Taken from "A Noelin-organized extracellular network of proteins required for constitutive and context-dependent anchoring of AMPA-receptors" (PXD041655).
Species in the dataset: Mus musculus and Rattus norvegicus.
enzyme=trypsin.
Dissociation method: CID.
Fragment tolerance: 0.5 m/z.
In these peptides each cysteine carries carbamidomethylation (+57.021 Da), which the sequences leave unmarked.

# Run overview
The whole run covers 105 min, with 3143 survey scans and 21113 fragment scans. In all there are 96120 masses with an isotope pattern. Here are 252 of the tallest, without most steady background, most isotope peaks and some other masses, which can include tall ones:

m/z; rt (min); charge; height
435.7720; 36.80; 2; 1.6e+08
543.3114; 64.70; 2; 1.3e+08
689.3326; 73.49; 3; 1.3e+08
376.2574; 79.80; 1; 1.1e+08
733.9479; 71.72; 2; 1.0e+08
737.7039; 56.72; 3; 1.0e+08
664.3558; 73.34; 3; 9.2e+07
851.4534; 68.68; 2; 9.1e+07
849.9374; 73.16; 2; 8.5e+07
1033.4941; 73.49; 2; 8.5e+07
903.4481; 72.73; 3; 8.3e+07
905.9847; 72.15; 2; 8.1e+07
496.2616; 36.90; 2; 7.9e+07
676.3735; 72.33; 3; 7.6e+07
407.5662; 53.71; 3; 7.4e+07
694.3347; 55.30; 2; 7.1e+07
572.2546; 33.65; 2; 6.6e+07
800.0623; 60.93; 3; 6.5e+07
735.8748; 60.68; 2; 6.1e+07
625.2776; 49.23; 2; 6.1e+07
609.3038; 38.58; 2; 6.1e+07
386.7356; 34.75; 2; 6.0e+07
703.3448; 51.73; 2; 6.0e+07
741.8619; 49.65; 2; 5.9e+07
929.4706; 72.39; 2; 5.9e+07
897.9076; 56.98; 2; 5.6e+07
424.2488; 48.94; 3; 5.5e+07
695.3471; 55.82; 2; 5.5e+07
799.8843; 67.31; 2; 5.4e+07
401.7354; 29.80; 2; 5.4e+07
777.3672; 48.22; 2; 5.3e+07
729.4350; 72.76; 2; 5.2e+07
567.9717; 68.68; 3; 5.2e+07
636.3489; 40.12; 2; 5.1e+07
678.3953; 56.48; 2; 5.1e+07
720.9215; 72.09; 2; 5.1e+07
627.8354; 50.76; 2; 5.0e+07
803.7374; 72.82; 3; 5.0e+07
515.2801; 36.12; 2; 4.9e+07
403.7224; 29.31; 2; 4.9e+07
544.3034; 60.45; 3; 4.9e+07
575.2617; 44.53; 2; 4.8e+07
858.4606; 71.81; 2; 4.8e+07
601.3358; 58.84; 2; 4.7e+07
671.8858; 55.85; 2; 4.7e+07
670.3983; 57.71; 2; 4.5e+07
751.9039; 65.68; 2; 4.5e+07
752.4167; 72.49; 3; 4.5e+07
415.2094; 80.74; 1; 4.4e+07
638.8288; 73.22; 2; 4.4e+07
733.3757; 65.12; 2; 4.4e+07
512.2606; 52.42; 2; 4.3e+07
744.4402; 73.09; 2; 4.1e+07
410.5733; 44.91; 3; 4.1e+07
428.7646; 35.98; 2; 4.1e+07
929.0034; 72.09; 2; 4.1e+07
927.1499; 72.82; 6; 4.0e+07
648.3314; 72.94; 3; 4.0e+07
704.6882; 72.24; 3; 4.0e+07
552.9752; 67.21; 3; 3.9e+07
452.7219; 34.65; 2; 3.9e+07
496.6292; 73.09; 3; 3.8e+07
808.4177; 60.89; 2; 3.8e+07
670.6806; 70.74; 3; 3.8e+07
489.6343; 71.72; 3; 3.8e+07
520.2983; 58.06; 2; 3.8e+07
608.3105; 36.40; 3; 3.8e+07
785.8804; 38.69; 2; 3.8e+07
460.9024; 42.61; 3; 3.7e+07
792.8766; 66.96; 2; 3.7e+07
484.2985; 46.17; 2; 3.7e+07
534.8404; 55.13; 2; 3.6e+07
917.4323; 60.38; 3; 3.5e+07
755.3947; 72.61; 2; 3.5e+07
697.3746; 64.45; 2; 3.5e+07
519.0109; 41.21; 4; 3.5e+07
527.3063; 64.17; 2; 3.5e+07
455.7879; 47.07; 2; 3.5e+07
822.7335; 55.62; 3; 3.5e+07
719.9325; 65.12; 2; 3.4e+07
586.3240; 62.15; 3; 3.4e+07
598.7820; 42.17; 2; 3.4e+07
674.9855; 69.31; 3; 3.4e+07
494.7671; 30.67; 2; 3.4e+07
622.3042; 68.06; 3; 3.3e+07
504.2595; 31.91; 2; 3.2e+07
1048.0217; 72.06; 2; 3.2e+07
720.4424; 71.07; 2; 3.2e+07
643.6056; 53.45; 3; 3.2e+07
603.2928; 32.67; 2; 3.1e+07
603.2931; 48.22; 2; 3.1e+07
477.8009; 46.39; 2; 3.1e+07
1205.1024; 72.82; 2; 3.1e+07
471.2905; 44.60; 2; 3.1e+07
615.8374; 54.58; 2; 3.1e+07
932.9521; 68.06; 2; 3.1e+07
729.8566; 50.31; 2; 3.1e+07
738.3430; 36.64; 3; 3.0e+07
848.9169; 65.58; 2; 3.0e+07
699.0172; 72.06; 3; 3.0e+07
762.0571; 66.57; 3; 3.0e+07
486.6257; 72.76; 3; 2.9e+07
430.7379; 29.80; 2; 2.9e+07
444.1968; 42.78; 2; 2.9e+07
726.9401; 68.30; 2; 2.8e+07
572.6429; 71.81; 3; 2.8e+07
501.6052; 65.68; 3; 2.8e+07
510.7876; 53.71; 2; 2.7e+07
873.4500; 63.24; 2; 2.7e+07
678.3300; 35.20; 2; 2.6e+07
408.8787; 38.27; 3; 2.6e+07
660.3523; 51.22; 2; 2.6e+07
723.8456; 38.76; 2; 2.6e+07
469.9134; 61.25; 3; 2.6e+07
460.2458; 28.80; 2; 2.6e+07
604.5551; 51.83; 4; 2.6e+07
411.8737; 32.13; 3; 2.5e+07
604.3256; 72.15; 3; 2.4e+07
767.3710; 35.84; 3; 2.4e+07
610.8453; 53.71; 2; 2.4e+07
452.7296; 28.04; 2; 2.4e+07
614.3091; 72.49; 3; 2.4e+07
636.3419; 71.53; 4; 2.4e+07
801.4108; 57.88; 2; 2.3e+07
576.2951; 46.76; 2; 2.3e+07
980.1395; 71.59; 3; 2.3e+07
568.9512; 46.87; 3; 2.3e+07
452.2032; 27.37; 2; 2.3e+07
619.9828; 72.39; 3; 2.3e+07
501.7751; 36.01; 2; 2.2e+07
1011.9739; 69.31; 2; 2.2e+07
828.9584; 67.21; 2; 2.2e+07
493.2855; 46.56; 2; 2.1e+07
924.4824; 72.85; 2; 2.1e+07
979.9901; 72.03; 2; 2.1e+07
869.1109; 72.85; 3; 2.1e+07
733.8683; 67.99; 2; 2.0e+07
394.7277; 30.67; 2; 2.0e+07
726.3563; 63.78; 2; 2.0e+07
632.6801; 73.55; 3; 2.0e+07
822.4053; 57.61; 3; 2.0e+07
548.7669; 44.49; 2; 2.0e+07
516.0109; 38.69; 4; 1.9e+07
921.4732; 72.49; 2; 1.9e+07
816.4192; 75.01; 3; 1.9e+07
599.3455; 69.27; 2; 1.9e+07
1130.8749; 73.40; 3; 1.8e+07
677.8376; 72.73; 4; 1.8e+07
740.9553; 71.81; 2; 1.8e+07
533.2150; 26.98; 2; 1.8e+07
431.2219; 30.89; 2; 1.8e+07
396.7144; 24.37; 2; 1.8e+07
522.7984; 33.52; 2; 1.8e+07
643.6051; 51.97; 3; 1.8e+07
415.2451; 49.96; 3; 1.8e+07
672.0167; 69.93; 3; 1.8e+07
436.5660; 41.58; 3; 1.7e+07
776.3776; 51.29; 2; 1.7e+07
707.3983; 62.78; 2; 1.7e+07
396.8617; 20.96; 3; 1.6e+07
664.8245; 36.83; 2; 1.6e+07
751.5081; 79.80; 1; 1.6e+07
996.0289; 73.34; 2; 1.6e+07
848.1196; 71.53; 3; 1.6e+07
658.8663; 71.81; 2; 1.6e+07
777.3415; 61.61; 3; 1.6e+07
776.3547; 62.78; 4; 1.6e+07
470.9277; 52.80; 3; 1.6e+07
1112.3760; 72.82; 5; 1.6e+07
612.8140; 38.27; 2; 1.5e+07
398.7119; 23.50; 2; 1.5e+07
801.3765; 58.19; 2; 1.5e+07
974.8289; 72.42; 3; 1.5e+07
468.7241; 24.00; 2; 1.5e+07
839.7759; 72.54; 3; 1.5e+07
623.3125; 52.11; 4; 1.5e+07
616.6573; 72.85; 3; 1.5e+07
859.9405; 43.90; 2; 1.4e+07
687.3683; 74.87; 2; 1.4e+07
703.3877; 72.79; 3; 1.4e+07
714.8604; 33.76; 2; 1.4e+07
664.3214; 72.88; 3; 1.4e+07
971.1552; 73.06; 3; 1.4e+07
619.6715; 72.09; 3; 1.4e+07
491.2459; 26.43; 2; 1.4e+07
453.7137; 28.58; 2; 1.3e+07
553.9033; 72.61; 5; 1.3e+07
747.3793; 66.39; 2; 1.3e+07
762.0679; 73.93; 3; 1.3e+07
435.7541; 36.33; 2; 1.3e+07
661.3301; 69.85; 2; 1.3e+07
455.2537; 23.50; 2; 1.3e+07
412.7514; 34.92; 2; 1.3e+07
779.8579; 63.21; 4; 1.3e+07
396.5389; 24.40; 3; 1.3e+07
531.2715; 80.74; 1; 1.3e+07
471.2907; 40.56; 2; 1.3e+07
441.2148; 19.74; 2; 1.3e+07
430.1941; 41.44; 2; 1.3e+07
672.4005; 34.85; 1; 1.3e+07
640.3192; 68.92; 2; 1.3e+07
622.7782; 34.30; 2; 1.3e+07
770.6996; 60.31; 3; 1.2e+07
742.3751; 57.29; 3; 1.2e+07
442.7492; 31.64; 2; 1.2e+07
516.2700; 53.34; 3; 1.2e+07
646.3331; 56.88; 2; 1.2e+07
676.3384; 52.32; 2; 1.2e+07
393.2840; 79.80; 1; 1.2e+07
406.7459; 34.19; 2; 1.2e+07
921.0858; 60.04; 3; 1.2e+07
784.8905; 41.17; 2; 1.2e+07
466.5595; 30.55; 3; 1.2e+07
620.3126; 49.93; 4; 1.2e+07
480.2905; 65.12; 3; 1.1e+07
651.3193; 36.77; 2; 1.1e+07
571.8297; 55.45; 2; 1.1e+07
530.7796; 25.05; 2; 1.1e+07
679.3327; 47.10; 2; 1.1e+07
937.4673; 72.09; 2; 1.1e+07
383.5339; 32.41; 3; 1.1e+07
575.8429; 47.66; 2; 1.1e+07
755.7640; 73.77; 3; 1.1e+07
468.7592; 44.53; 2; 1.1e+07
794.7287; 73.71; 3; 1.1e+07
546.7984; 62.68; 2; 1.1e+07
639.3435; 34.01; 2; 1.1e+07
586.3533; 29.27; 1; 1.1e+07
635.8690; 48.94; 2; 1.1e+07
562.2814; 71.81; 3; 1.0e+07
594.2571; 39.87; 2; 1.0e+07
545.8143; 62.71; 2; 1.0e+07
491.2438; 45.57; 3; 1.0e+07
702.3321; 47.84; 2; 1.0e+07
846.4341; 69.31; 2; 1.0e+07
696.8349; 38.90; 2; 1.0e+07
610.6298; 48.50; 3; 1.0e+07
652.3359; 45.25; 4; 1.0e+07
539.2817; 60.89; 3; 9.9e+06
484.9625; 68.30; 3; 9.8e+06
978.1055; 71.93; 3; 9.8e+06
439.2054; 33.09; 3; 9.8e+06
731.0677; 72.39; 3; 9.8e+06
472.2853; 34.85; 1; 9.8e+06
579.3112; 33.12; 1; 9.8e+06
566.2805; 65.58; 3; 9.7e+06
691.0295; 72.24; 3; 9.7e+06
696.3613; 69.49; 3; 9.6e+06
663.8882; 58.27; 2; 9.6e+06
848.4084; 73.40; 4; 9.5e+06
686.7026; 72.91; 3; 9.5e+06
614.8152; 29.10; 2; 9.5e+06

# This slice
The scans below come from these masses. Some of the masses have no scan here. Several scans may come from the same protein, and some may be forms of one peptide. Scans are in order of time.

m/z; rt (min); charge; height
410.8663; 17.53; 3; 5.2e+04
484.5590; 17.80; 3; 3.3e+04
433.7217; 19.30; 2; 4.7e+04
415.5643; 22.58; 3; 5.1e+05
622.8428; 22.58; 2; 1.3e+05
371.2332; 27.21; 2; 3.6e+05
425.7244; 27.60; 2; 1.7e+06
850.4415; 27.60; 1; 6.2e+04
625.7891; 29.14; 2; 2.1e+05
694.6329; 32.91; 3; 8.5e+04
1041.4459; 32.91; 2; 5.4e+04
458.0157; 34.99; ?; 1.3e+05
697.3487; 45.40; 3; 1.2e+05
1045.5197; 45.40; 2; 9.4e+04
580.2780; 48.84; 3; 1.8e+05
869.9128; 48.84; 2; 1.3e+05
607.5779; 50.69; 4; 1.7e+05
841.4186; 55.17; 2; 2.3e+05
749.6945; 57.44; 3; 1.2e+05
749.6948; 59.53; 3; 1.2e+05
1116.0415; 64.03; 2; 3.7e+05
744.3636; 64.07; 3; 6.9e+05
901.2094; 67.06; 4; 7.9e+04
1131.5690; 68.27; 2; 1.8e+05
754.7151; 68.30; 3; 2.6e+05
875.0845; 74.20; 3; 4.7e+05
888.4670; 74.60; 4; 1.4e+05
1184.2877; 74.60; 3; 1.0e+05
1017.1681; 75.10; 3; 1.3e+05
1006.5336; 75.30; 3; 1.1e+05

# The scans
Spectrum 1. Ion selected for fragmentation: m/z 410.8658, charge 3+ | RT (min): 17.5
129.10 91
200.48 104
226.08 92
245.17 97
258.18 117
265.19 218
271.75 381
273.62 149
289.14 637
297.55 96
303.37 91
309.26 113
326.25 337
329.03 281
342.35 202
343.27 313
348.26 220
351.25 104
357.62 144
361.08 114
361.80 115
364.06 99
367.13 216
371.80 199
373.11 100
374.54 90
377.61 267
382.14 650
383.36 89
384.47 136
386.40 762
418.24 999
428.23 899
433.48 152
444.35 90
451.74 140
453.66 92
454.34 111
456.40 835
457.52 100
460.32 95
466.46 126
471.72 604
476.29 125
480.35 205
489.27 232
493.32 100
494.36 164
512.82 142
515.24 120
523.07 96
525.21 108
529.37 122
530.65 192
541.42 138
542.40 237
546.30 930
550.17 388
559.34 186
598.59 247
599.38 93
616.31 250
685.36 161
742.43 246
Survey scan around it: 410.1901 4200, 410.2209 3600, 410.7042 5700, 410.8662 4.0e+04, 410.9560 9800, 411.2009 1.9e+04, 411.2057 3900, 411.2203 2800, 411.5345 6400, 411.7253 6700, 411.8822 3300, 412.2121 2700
Best hit: KAEVPCGAEGGR - almost certain
Fragment annotation:
273.62  y6^2
289.14  y3
343.27  b6^2
371.80  b7^2
418.24  y4
428.23  b4
451.74  y9^2
471.72  b9^2
489.27  y5
546.30  y6
685.36  b6
742.43  b7

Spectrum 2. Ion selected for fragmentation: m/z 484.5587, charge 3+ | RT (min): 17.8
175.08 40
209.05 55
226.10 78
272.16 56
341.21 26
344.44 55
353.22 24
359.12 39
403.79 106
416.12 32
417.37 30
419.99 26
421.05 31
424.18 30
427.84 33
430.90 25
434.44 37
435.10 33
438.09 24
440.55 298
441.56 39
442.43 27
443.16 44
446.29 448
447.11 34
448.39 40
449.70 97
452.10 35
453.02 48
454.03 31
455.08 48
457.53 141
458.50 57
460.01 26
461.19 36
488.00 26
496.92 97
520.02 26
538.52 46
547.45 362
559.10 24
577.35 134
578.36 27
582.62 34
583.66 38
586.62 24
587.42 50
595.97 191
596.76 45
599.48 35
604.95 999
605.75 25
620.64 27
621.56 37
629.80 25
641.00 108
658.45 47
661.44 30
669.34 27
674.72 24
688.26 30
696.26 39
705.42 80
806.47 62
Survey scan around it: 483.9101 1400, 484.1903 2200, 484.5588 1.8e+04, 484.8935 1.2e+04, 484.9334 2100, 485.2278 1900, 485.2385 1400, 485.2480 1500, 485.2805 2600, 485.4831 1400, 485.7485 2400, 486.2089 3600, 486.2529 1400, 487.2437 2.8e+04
Best hit: DKDTWTQCNKR - almost certain
Fragment annotation:
175.08  y1
359.12  b3
403.79  y6^2 or y9^3
446.29  y10^3
496.92  y7^2
547.45  y8^2
577.35  y4
578.36  y4 iso1
595.97  y9-H2O^2
604.95  y9^2
705.42  y5
806.47  y6

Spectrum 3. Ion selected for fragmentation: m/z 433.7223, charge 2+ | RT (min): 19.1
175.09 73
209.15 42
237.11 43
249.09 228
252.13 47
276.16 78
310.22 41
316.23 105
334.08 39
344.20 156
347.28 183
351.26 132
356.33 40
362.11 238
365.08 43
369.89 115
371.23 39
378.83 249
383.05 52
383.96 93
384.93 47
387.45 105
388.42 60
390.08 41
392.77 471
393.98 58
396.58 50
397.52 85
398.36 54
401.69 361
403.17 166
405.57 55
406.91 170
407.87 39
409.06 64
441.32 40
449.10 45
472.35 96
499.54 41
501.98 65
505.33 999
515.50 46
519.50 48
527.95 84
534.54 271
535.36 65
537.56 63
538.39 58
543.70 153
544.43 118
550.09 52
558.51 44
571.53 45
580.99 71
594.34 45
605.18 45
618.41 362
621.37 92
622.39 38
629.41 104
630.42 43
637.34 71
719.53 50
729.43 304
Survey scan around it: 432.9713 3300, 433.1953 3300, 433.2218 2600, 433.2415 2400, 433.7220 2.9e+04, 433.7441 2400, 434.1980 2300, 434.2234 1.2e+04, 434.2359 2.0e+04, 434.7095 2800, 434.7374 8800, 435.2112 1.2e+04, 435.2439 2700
Best hit: M(ox)TLSAATR - almost certain
Fragment annotation:
175.09  y1
249.09  b2
276.16  y2
344.20  b3-H2O
347.28  y3
362.11  b3
505.33  y5
618.41  y6
719.53  y7

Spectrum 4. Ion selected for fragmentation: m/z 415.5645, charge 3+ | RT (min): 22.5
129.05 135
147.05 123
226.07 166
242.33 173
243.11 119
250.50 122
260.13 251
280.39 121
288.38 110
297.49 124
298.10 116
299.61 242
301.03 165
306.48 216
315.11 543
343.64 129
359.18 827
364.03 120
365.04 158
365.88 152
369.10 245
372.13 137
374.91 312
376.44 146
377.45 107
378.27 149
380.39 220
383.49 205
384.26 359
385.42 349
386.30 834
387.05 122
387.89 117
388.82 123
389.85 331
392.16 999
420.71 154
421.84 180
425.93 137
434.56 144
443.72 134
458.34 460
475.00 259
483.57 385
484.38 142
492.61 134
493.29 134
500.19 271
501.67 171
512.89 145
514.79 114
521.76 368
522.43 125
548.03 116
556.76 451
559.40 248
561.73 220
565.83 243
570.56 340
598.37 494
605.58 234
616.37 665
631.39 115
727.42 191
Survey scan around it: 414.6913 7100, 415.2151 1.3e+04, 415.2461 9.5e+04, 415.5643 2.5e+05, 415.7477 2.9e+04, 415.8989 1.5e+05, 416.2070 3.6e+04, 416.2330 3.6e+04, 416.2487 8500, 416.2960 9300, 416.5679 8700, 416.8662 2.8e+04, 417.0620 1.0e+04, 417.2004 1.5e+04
Best hit: NKEQEGTVVLK - almost certain
Fragment annotation:
129.05  y1-H2O
147.05  y1
226.07  b2-NH3
260.13  y2
280.39  y5^2
315.11  b5^2
343.64  b6^2
359.18  y3
372.13  b3
443.72  b8^2
458.34  y4
500.19  b4
501.67  y9^2
559.40  y5
565.83  y10^2
616.37  y6

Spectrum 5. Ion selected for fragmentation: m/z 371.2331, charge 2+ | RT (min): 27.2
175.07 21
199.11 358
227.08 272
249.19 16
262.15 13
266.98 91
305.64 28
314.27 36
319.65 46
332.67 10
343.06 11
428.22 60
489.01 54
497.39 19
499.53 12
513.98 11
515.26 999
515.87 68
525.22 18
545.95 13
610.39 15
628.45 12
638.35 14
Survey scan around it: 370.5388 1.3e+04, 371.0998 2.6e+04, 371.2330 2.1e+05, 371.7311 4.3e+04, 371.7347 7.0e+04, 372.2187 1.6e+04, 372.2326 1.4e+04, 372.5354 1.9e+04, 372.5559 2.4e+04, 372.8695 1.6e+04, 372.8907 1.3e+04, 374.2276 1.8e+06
Best hit: LISGPVR - highly likely
Fragment annotation:
175.07  y1
199.11  a2
227.08  b2
305.64  y6-H2O^2
314.27  b3
428.22  y4
515.26  y5

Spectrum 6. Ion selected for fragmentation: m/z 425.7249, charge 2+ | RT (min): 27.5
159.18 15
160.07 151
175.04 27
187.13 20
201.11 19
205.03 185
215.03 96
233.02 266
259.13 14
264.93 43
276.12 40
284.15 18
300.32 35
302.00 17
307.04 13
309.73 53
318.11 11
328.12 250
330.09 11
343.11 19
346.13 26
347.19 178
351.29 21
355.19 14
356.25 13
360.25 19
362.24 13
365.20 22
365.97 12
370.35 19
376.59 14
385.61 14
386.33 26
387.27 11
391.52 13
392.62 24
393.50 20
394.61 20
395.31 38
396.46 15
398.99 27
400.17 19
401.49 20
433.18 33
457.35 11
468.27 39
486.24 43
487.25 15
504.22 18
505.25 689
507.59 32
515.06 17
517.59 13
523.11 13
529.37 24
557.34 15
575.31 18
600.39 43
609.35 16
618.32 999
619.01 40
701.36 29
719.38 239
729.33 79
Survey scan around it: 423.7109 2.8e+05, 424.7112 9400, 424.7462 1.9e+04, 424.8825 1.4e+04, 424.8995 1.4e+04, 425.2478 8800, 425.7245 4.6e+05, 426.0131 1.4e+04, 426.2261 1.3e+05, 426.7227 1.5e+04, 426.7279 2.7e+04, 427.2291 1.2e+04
Relative to scan 3, this peptide measures about 15.99 Da lighter. The peaks in common include that scan's y1, y2, y3, y5, y6 and y7. Moved by the same mass: scan 3's b2 to 233.02, b3 to 346.13.
Best hit: MTLSAATR - almost certain
Fragment annotation:
175.04  y1
205.03  a2
215.03  b2-H2O
233.02  b2
276.12  y2
309.73  y6^2
328.12  b3-H2O
346.13  b3
347.19  y3
433.18  b4
486.24  b5-H2O
505.25  y5
600.39  y6-H2O
618.32  y6
701.36  y7-H2O
719.38  y7

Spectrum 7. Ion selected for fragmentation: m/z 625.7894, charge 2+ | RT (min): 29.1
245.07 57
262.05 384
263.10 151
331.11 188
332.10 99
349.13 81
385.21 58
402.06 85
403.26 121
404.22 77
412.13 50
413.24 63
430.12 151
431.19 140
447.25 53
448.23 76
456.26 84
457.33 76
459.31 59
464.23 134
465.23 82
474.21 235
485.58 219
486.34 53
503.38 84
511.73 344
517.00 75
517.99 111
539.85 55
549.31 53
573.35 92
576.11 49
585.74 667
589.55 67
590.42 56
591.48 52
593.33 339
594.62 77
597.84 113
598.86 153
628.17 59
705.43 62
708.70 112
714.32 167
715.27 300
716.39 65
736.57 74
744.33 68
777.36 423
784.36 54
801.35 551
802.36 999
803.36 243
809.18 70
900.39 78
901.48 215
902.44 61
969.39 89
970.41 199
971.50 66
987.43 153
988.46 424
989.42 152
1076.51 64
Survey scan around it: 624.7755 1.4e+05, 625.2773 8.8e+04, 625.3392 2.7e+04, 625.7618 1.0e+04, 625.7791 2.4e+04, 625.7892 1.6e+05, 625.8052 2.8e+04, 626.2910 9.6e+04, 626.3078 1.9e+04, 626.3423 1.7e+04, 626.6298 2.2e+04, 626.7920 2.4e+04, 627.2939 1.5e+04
Best hit: no peptide assigned

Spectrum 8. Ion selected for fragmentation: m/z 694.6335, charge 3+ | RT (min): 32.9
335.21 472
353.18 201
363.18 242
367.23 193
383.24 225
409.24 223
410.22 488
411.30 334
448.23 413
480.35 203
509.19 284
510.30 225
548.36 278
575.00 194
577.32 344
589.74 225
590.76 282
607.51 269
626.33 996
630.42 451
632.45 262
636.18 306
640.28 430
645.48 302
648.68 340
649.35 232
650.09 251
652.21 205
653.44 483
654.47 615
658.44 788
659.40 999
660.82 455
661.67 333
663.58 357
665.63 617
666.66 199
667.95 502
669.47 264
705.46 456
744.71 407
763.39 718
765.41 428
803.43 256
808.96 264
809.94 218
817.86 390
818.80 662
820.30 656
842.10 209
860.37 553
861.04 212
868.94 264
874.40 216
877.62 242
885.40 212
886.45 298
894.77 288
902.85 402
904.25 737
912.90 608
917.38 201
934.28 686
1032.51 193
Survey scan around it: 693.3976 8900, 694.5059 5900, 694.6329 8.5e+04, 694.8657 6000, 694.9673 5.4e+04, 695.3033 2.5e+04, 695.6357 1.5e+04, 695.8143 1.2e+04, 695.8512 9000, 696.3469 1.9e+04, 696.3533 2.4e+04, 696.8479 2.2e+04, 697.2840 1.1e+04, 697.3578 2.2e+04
Best hit: ASVSTNQDTDENDQELGMK - almost certain
Fragment annotation:
335.21  y3
353.18  y6^2
448.23  y4
575.00  b11^2
577.32  y5
589.74  y10^2
640.28  y11^2
705.46  y6
808.96  b15-H2O^2
817.86  b15^2
818.80  y14^2
820.30  y7
874.40  b16^2
902.85  b17^2
904.25  b9
912.90  y16^2
917.38  y8-NH3
934.28  y8

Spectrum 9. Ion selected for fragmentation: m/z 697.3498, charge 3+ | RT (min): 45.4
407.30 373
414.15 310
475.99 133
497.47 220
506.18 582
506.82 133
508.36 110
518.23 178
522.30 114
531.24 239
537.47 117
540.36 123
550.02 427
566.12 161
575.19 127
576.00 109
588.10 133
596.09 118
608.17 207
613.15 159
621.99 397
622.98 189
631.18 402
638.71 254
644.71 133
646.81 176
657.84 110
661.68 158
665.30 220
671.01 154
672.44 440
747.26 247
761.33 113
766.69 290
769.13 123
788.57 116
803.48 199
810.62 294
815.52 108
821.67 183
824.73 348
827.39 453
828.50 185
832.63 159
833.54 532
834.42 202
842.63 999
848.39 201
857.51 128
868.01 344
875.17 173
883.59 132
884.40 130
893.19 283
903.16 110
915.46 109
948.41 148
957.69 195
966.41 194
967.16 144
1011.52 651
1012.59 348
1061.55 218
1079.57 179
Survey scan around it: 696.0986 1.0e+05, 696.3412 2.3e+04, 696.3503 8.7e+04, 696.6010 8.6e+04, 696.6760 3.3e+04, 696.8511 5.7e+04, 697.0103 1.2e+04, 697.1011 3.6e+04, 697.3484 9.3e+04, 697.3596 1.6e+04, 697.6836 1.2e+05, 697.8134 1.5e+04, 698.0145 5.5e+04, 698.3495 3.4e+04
Best hit: SAFTPATATGSSPSPVLGQGEK - almost certain
Fragment annotation:
414.15  y8^2
506.18  y10^2
518.23  y5
540.36  b12^2
550.02  y11^2
575.19  b6
621.99  y13^2
631.18  y6
672.44  y14^2
747.26  b8
815.52  b18^2
827.39  y8
828.50  y8 iso1
842.63  y18^2
848.39  b9
893.19  y19^2
966.41  y20^2
1011.52  y10
1012.59  y10 iso1

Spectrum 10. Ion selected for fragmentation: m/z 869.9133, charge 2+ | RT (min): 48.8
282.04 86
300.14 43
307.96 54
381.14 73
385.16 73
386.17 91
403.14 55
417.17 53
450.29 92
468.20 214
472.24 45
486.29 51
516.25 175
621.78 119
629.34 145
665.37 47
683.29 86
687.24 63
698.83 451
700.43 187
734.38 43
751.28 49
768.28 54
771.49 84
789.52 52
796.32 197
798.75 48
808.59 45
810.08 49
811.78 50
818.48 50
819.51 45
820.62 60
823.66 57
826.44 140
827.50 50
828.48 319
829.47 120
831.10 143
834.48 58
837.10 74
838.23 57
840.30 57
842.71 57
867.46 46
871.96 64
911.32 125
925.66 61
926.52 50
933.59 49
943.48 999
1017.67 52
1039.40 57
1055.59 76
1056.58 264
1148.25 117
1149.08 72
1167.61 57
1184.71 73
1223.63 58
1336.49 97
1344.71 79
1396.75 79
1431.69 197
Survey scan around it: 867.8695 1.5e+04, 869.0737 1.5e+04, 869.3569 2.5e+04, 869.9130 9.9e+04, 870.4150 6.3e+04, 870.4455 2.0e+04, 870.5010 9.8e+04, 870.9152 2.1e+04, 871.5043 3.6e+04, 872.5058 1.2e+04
Best hit: FCSCQLN(deam)GAALIQQK - almost certain
Fragment annotation:
307.96  b2
385.16  y3-H2O
386.17  y3-NH3 or y7^2
403.14  y3
472.24  y9^2
516.25  y4
629.34  y5
683.29  b5
700.43  y6
768.28  a6
771.49  y7
796.32  b6
828.48  y8
829.47  y8 iso1
911.32  b7
943.48  y9
1039.40  b9
1056.58  y10
1167.61  y11-NH3
1184.71  y11
1223.63  b11
1336.49  b12
1344.71  y12
1431.69  y13

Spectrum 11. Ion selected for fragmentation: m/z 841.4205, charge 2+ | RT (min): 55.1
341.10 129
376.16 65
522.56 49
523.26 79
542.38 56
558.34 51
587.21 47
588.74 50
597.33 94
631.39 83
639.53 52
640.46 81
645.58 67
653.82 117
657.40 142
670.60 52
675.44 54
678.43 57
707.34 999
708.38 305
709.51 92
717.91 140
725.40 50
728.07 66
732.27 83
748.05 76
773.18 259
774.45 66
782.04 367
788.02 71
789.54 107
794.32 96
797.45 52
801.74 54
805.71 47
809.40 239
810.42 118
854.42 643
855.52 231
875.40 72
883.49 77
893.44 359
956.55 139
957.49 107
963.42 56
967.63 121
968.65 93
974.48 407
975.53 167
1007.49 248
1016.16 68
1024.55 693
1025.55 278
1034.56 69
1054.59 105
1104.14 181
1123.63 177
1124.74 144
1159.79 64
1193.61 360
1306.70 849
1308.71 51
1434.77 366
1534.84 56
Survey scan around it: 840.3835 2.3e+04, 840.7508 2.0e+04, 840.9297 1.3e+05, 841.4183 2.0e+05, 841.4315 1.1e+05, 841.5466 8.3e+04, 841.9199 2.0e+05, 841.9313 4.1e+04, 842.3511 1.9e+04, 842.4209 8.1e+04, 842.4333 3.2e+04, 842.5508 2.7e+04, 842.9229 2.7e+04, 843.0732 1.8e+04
Best hit: GEVSGQVGLFPSNYVK at M+1 - highly likely
Fragment annotation:
523.26  y4
558.34  b6
657.40  b7
707.34  y6
708.38  y6 iso1
748.05  y14^2
809.40  b9-H2O
854.42  y7
855.52  y7 iso1
956.55  b10-H2O
967.63  y8
968.65  y8 iso1
974.48  b10
975.53  b10 iso1
1007.49  y9-NH3
1024.55  y9
1025.55  y9 iso1
1054.59  b11-NH3
1123.63  y10
1124.74  y10 iso1
1308.71  y12
1534.84  b15

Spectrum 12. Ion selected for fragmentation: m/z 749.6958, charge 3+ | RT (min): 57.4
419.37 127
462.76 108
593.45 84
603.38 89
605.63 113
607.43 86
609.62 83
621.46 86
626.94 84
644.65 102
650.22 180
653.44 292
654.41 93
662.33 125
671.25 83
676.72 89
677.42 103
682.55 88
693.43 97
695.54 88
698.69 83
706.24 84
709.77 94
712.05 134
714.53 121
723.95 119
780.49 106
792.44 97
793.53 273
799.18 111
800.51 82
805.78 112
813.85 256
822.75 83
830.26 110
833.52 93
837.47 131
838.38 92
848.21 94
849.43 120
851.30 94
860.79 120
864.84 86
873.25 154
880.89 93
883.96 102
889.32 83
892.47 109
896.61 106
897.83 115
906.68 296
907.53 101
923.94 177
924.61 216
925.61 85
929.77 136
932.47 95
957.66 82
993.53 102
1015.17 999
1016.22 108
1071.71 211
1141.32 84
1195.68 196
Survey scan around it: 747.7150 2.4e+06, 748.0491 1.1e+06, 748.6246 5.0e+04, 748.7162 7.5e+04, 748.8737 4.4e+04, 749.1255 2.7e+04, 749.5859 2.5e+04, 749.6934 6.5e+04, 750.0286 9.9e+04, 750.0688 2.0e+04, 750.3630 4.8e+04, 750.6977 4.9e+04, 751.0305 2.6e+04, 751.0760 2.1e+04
Best hit: AVHAVPYVSPGMGM(ox)NVSVTDLS - about even; AVHAVPYVSPGM(ox)GMNVSVTDLS - less likely
Same sequence; the site is what is uncertain.
Fragment annotation (first sequence):
419.37  b8^2
462.76  b9^2
605.63  b12^2
621.46  y6
813.85  b16^2
837.47  b8
924.61  b9
925.61  b9 iso1
957.66  b19^2
1015.17  b20^2
1071.71  b21^2

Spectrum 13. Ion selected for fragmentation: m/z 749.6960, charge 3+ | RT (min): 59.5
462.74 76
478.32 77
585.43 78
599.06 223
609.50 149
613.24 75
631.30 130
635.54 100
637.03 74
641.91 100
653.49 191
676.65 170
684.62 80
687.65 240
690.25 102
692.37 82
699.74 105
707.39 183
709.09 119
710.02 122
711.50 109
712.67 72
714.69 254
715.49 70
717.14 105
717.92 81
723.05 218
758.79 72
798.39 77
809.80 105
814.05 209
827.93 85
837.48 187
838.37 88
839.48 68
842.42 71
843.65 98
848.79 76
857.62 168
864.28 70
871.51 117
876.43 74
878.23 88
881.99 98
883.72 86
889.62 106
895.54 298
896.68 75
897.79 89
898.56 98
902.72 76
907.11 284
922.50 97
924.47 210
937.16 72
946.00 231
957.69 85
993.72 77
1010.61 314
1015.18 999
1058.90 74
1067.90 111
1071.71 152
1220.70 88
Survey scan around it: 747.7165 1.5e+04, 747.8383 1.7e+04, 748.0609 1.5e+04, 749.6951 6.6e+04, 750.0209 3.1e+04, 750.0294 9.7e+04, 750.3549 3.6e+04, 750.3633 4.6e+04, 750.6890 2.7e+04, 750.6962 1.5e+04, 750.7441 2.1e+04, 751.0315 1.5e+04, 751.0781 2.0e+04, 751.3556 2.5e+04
Best hit: AVHAVPYVSPGM(ox)GMNVSVTDLS - highly likely; AVHAVPYVSPGMGM(ox)NVSVTDLS - less likely
Same sequence; the site is what is uncertain.
Fragment annotation (first sequence):
462.74  b9^2
478.32  b5
613.24  b12^2
641.91  b13^2
707.39  b14^2
814.05  b16^2
837.48  b8
838.37  b8 iso1
857.62  b17^2
907.11  b18^2
924.47  b9
957.69  b19^2
1015.18  b20^2
1071.71  b21^2

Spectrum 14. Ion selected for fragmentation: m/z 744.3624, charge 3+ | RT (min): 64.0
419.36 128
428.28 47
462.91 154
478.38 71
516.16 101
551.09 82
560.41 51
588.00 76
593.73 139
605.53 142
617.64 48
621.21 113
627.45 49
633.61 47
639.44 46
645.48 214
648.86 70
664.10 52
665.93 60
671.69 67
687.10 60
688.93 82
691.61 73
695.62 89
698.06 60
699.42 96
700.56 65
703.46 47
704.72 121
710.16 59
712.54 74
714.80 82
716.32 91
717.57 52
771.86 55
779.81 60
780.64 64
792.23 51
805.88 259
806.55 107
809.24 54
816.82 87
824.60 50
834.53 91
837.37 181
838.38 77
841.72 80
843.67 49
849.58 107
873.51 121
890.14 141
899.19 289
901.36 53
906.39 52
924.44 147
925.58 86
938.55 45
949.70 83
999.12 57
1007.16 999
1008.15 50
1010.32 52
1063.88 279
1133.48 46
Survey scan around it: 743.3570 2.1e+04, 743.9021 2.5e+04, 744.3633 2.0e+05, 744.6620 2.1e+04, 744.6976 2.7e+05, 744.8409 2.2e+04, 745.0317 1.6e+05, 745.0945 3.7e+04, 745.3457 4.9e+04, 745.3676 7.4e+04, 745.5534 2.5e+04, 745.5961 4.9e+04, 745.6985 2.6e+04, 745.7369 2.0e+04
Against scan 13, this peptide measures about 16.00 Da lighter. The peaks in common include scan 13's b5, b8, b9 and b9^2. Shifted by that mass, divided by the ion's charge: scan 13's b12^2 to 605.53, b14^2 to 699.42, b16^2 to 805.88, b17^2 to 849.58, b18^2 to 899.19.
Best hit: AVHAVPYVSPGMGMNVSVTDLS - almost certain
Fragment annotation:
419.36  b8^2
462.91  b9^2
478.38  b5
516.16  y5-H2O
605.53  b12^2
621.21  y6
699.42  b14^2
805.88  b16^2
834.53  y8
837.37  b8
838.38  b8 iso1
849.58  b17^2
899.19  b18^2
906.39  b9-H2O
924.44  b9
925.58  b9 iso1
949.70  b19^2
1007.16  b20^2
1063.88  b21^2

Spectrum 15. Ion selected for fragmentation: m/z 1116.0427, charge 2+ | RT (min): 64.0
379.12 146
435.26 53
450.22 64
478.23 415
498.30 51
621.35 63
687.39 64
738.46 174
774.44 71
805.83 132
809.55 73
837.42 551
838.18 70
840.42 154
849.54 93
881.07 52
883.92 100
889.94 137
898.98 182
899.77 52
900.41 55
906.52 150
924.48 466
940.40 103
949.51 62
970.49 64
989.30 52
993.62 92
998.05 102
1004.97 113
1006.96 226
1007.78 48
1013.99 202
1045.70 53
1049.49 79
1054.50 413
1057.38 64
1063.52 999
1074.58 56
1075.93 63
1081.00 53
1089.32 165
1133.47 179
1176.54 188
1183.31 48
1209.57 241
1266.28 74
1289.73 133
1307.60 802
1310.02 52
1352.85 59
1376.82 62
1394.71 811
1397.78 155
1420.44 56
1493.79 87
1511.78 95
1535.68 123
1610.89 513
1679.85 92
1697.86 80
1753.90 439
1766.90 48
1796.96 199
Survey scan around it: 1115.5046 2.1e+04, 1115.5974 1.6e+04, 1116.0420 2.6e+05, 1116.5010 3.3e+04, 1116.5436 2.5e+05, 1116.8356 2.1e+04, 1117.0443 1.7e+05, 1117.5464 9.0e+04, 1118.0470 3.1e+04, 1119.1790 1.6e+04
Same neutral mass as scan 14, in a different charge state and at about the same time. Shared peaks include that scan's b9, b16^2, b17^2, b18^2, b19^2, b20^2, b21^2 and y6.
Best hit: AVHAVPYVSPGMGMNVSVTDLS - almost certain
Fragment annotation:
379.12  b4
435.26  y4
450.22  a5
478.23  b5
621.35  y6
738.46  b7
805.83  b16^2
809.55  a8
837.42  b8
849.54  b17^2
898.98  b18^2
906.52  b9-H2O
924.48  b9
949.51  b19^2
993.62  a10
1006.96  b20^2
1063.52  b21^2
1209.57  b12
1289.73  y13-H2O
1307.60  y13
1376.82  y14-H2O
1394.71  y14
1397.78  b14
1493.79  y15
1511.78  b15
1610.89  b16
1679.85  b17-H2O
1697.86  b17
1753.90  y17
1796.96  b18

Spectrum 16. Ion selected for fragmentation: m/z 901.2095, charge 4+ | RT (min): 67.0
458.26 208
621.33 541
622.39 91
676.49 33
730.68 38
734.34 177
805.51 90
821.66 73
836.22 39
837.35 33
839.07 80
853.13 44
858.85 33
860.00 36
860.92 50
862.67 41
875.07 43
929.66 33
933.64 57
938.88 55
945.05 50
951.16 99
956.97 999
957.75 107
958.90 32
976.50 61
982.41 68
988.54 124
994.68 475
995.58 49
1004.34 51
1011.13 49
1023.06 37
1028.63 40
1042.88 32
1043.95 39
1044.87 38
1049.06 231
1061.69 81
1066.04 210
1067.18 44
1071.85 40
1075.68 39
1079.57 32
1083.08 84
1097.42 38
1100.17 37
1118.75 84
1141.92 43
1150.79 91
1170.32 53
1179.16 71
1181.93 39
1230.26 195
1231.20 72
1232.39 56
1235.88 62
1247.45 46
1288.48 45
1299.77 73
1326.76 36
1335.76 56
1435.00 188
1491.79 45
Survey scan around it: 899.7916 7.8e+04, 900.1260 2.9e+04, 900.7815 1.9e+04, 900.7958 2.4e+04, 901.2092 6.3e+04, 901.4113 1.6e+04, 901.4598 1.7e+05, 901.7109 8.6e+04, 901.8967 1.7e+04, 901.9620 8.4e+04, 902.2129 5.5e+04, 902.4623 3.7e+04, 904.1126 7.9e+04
Best hit: SAFTPATATGSSPSPVLGQGEKVEGLQAQALYPWR - highly likely
Fragment annotation:
458.26  y3
621.33  y4
622.39  y4 iso1
676.49  b7
734.34  y5
805.51  y6
933.64  y7
1061.69  b12-H2O
1066.04  y31^3
1079.57  b12
1150.79  b24^2
1179.16  b25^2
1235.88  b26^2
1299.77  b27^2
1435.00  b30^2

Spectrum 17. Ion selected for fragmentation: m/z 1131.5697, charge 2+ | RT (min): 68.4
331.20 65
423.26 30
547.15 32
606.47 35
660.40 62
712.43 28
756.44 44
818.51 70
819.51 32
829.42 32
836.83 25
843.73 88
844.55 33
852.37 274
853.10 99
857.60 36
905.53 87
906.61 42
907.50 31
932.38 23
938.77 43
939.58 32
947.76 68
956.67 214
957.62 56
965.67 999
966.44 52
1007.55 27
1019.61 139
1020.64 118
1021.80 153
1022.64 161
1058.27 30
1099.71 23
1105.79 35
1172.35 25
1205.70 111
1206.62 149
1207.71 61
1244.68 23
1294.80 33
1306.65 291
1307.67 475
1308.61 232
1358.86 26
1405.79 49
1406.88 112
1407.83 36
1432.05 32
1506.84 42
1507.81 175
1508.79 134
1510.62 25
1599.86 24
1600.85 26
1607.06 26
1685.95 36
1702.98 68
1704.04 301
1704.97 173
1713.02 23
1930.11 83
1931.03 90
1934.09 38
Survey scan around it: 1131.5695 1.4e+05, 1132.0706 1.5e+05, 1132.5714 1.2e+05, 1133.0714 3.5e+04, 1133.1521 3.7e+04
Best hit: GYLPEPVTVTWNSGTLTN(deam)GVR - highly likely
Fragment annotation:
331.20  y3
660.40  y6
756.44  b7
818.51  y8
819.51  y8 iso1
852.37  y16^2
857.60  b8
905.53  y9
906.61  y9 iso1
956.67  b9
957.62  b9 iso1
1019.61  y10
1021.80  y19^2
1205.70  y11
1306.65  y12
1405.79  y13
1506.84  y14
1685.95  y16-NH3
1702.98  y16

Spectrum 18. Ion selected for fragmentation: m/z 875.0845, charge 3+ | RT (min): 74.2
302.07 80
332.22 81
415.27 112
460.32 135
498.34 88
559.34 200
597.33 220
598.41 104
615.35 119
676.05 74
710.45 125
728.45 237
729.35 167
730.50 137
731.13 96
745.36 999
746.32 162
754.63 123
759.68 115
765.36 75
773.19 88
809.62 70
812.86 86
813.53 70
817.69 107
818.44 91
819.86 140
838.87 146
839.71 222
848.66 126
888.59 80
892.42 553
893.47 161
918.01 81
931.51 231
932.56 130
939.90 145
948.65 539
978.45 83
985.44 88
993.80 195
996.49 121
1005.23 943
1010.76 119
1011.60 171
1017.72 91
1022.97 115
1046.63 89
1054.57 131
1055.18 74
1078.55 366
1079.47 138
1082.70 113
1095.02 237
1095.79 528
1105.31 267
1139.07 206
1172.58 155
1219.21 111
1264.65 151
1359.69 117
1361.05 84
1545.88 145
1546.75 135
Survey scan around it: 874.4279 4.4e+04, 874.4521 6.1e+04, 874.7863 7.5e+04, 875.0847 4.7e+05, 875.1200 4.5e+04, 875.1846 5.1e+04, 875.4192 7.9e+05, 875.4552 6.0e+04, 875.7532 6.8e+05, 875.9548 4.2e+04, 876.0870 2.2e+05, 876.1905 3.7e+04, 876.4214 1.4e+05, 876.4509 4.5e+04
Best hit: SDVITVLEQQDMWWFGEVQGQK - almost certain
Fragment annotation:
302.07  b3
332.22  y3
415.27  b4
460.32  y4
498.34  b5-H2O
559.34  y5
597.33  b6-H2O
598.41  b6-H2O iso1
615.35  b6
710.45  b7-H2O
728.45  b7
745.36  y7
746.32  y7 iso1
819.86  y13^2
892.42  y8
893.47  y8 iso1
948.65  y15^2
985.44  b9
1005.23  y16^2
1054.57  y17^2
1078.55  y9
1079.47  y9 iso1
1082.70  b18^2
1105.31  y18^2
1264.65  y10
1359.69  b12
1545.88  b13
1546.75  b13 iso1

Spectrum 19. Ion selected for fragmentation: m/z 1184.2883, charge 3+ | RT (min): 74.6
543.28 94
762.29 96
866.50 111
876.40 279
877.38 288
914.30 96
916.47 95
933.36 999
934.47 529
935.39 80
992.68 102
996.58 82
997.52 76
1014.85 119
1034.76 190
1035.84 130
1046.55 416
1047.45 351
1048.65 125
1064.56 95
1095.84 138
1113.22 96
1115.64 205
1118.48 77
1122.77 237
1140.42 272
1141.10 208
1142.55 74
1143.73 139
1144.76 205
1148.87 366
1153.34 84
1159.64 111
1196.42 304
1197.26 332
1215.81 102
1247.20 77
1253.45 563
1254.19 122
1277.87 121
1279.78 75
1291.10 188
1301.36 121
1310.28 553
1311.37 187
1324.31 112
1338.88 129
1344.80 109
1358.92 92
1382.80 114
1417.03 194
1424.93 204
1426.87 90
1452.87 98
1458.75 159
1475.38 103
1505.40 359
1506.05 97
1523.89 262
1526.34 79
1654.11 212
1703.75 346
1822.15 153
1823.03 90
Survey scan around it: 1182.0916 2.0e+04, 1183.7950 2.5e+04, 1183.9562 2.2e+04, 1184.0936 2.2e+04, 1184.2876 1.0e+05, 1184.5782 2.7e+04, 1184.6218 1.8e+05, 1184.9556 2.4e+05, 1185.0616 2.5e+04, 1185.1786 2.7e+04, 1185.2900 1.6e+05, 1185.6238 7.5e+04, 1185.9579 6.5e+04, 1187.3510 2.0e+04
Best hit: LAETGAPLLEQGMIVGQLSLADALIIGNCNNQVK - highly likely
Fragment annotation:
543.28  b6
762.29  y6
866.50  b9
876.40  y7
916.47  y8-NH3
933.36  y8
934.47  y8 iso1
1014.85  y19^2
1046.55  y9
1047.45  y9 iso1
1064.56  y20^2
1095.84  b22-H2O^2
1140.42  b23^2
1142.55  y10-NH3
1159.64  y10
1196.42  b24^2
1253.45  b25^2
1424.93  b14
1458.75  y13
1475.38  b29^2
1523.89  b15
1822.15  b18
1823.03  b18 iso1

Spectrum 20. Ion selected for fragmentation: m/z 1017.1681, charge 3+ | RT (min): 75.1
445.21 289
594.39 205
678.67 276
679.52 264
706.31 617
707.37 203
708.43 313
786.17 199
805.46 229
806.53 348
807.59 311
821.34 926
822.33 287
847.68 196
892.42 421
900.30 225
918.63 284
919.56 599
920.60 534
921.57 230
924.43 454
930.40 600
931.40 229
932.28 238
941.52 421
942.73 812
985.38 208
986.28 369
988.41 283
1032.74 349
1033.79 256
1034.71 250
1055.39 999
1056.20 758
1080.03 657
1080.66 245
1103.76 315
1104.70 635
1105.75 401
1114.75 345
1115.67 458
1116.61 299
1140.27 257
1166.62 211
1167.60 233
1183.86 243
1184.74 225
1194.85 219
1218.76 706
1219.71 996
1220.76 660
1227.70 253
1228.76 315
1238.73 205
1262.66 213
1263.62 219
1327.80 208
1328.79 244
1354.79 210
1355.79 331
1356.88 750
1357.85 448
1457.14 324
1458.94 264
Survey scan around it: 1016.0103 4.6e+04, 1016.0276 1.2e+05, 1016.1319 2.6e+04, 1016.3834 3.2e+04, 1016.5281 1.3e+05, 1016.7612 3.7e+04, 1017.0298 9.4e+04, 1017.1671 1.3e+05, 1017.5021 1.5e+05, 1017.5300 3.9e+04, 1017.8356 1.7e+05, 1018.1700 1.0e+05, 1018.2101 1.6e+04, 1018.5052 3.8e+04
Best hit: NFFFQSGLPQPVLAQIWALADMNNDGR - highly likely
Fragment annotation:
706.31  y6
707.37  y6 iso1
821.34  y7
822.33  y7 iso1
892.42  y8
941.52  b8
942.73  y17^2
988.41  y9-NH3
1055.39  y19^2
1080.03  b19^2
1140.27  y21^2
1166.62  b10
1183.86  y22^2
1262.66  y11
1263.62  b11

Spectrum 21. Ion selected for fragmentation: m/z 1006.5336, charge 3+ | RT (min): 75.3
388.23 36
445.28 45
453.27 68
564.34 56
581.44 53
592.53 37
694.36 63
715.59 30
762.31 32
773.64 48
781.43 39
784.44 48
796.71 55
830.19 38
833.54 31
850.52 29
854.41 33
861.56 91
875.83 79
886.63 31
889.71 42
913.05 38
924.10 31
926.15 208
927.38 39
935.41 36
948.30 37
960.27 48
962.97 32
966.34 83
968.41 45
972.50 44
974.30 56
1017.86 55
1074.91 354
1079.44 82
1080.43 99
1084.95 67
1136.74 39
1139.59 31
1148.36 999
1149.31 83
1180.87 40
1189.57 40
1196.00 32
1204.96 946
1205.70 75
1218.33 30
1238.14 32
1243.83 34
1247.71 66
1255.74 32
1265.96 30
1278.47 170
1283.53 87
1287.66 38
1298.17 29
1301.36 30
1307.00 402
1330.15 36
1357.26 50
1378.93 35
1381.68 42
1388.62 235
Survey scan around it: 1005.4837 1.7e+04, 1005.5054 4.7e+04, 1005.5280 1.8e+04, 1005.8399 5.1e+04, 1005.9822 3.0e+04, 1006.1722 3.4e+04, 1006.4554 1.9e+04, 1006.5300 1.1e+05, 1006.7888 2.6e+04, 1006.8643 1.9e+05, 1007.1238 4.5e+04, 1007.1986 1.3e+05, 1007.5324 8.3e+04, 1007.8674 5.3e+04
Best hit: ELYGFLFNDFLLLTQITKPLGSSGTDK - almost certain
Fragment annotation:
388.23  b3-H2O
773.64  y15^2
830.19  y16^2
861.56  y9
886.63  y17^2
926.15  y25^3
960.27  y18^2
966.34  b8-H2O
972.50  y10-NH3
1074.91  y20^2
1079.44  b18^2
1148.36  y21^2
1204.96  y22^2
1278.47  y23^2
1307.00  y24^2
1388.62  y25^2

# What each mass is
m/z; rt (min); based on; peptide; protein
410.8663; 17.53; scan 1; KAEVPCGAEGGR; Ccdc177
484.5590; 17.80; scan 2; DKDTWTQCNKR; Adam22
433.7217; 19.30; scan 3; M(ox)TLSAATR; Gria2
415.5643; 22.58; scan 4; NKEQEGTVVLK; Itsn1
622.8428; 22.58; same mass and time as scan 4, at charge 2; NKEQEGTVVLK; Itsn1
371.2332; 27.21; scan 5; LISGPVR; Itsn1
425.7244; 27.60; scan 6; MTLSAATR; Gria2
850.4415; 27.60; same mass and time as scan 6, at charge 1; MTLSAATR; Gria2
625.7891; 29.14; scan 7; unknown; -
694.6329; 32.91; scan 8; ASVSTNQDTDENDQELGMK; Tnks1bp1
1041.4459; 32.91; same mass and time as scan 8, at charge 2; ASVSTNQDTDENDQELGMK; Tnks1bp1
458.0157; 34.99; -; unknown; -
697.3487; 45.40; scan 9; SAFTPATATGSSPSPVLGQGEK; Itsn1
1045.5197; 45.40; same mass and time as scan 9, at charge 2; SAFTPATATGSSPSPVLGQGEK; Itsn1
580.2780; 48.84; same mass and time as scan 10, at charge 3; FCSCQLN(deam)GAALIQQK; Itsn1
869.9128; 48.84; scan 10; FCSCQLN(deam)GAALIQQK; Itsn1
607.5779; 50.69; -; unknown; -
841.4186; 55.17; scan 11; GEVSGQVGLFPSNYVK at M+1; Itsn1
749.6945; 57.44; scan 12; AVHAVPYVSPGMGM(ox)NVSVTDLS (site uncertain); Gria2 (or a close relative)
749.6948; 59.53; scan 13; AVHAVPYVSPGM(ox)GMNVSVTDLS (site uncertain); Gria2 (or a close relative)
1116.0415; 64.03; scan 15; AVHAVPYVSPGMGMNVSVTDLS; Gria2 (or a close relative)
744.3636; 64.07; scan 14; AVHAVPYVSPGMGMNVSVTDLS; Gria2 (or a close relative)
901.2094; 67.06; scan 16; SAFTPATATGSSPSPVLGQGEKVEGLQAQALYPWR; Itsn1
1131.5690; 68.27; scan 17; GYLPEPVTVTWNSGTLTN(deam)GVR; -
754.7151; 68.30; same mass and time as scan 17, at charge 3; GYLPEPVTVTWNSGTLTN(deam)GVR; -
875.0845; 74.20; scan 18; SDVITVLEQQDMWWFGEVQGQK; Itsn1
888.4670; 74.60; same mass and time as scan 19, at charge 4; LAETGAPLLEQGMIVGQLSLADALIIGNCNNQVK; Scai
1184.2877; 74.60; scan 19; LAETGAPLLEQGMIVGQLSLADALIIGNCNNQVK; Scai
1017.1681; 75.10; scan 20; NFFFQSGLPQPVLAQIWALADMNNDGR; Itsn1
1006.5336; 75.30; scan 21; ELYGFLFNDFLLLTQITKPLGSSGTDK; Itsn1

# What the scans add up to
- Scans 3, 6, 12, 13, 14 and 15: 2 peptides of Isoform 3 of Glutamate receptor 2 (Gria2, P23819-3). These scans cover residues 886-893 and 918-939 of its 939 residues. 1 of the peptides could also come from a close relative.
- Scans 4, 5, 9, 10, 11, 16, 18, 20 and 21: 9 peptides of Intersectin-1 (Itsn1, Q9Z0R4). These scans cover residues 46-72, 461-471, 884-918, 930-951, 961-967, 1188-1203, 1325-1339 and 1470-1496 of its 1714 residues.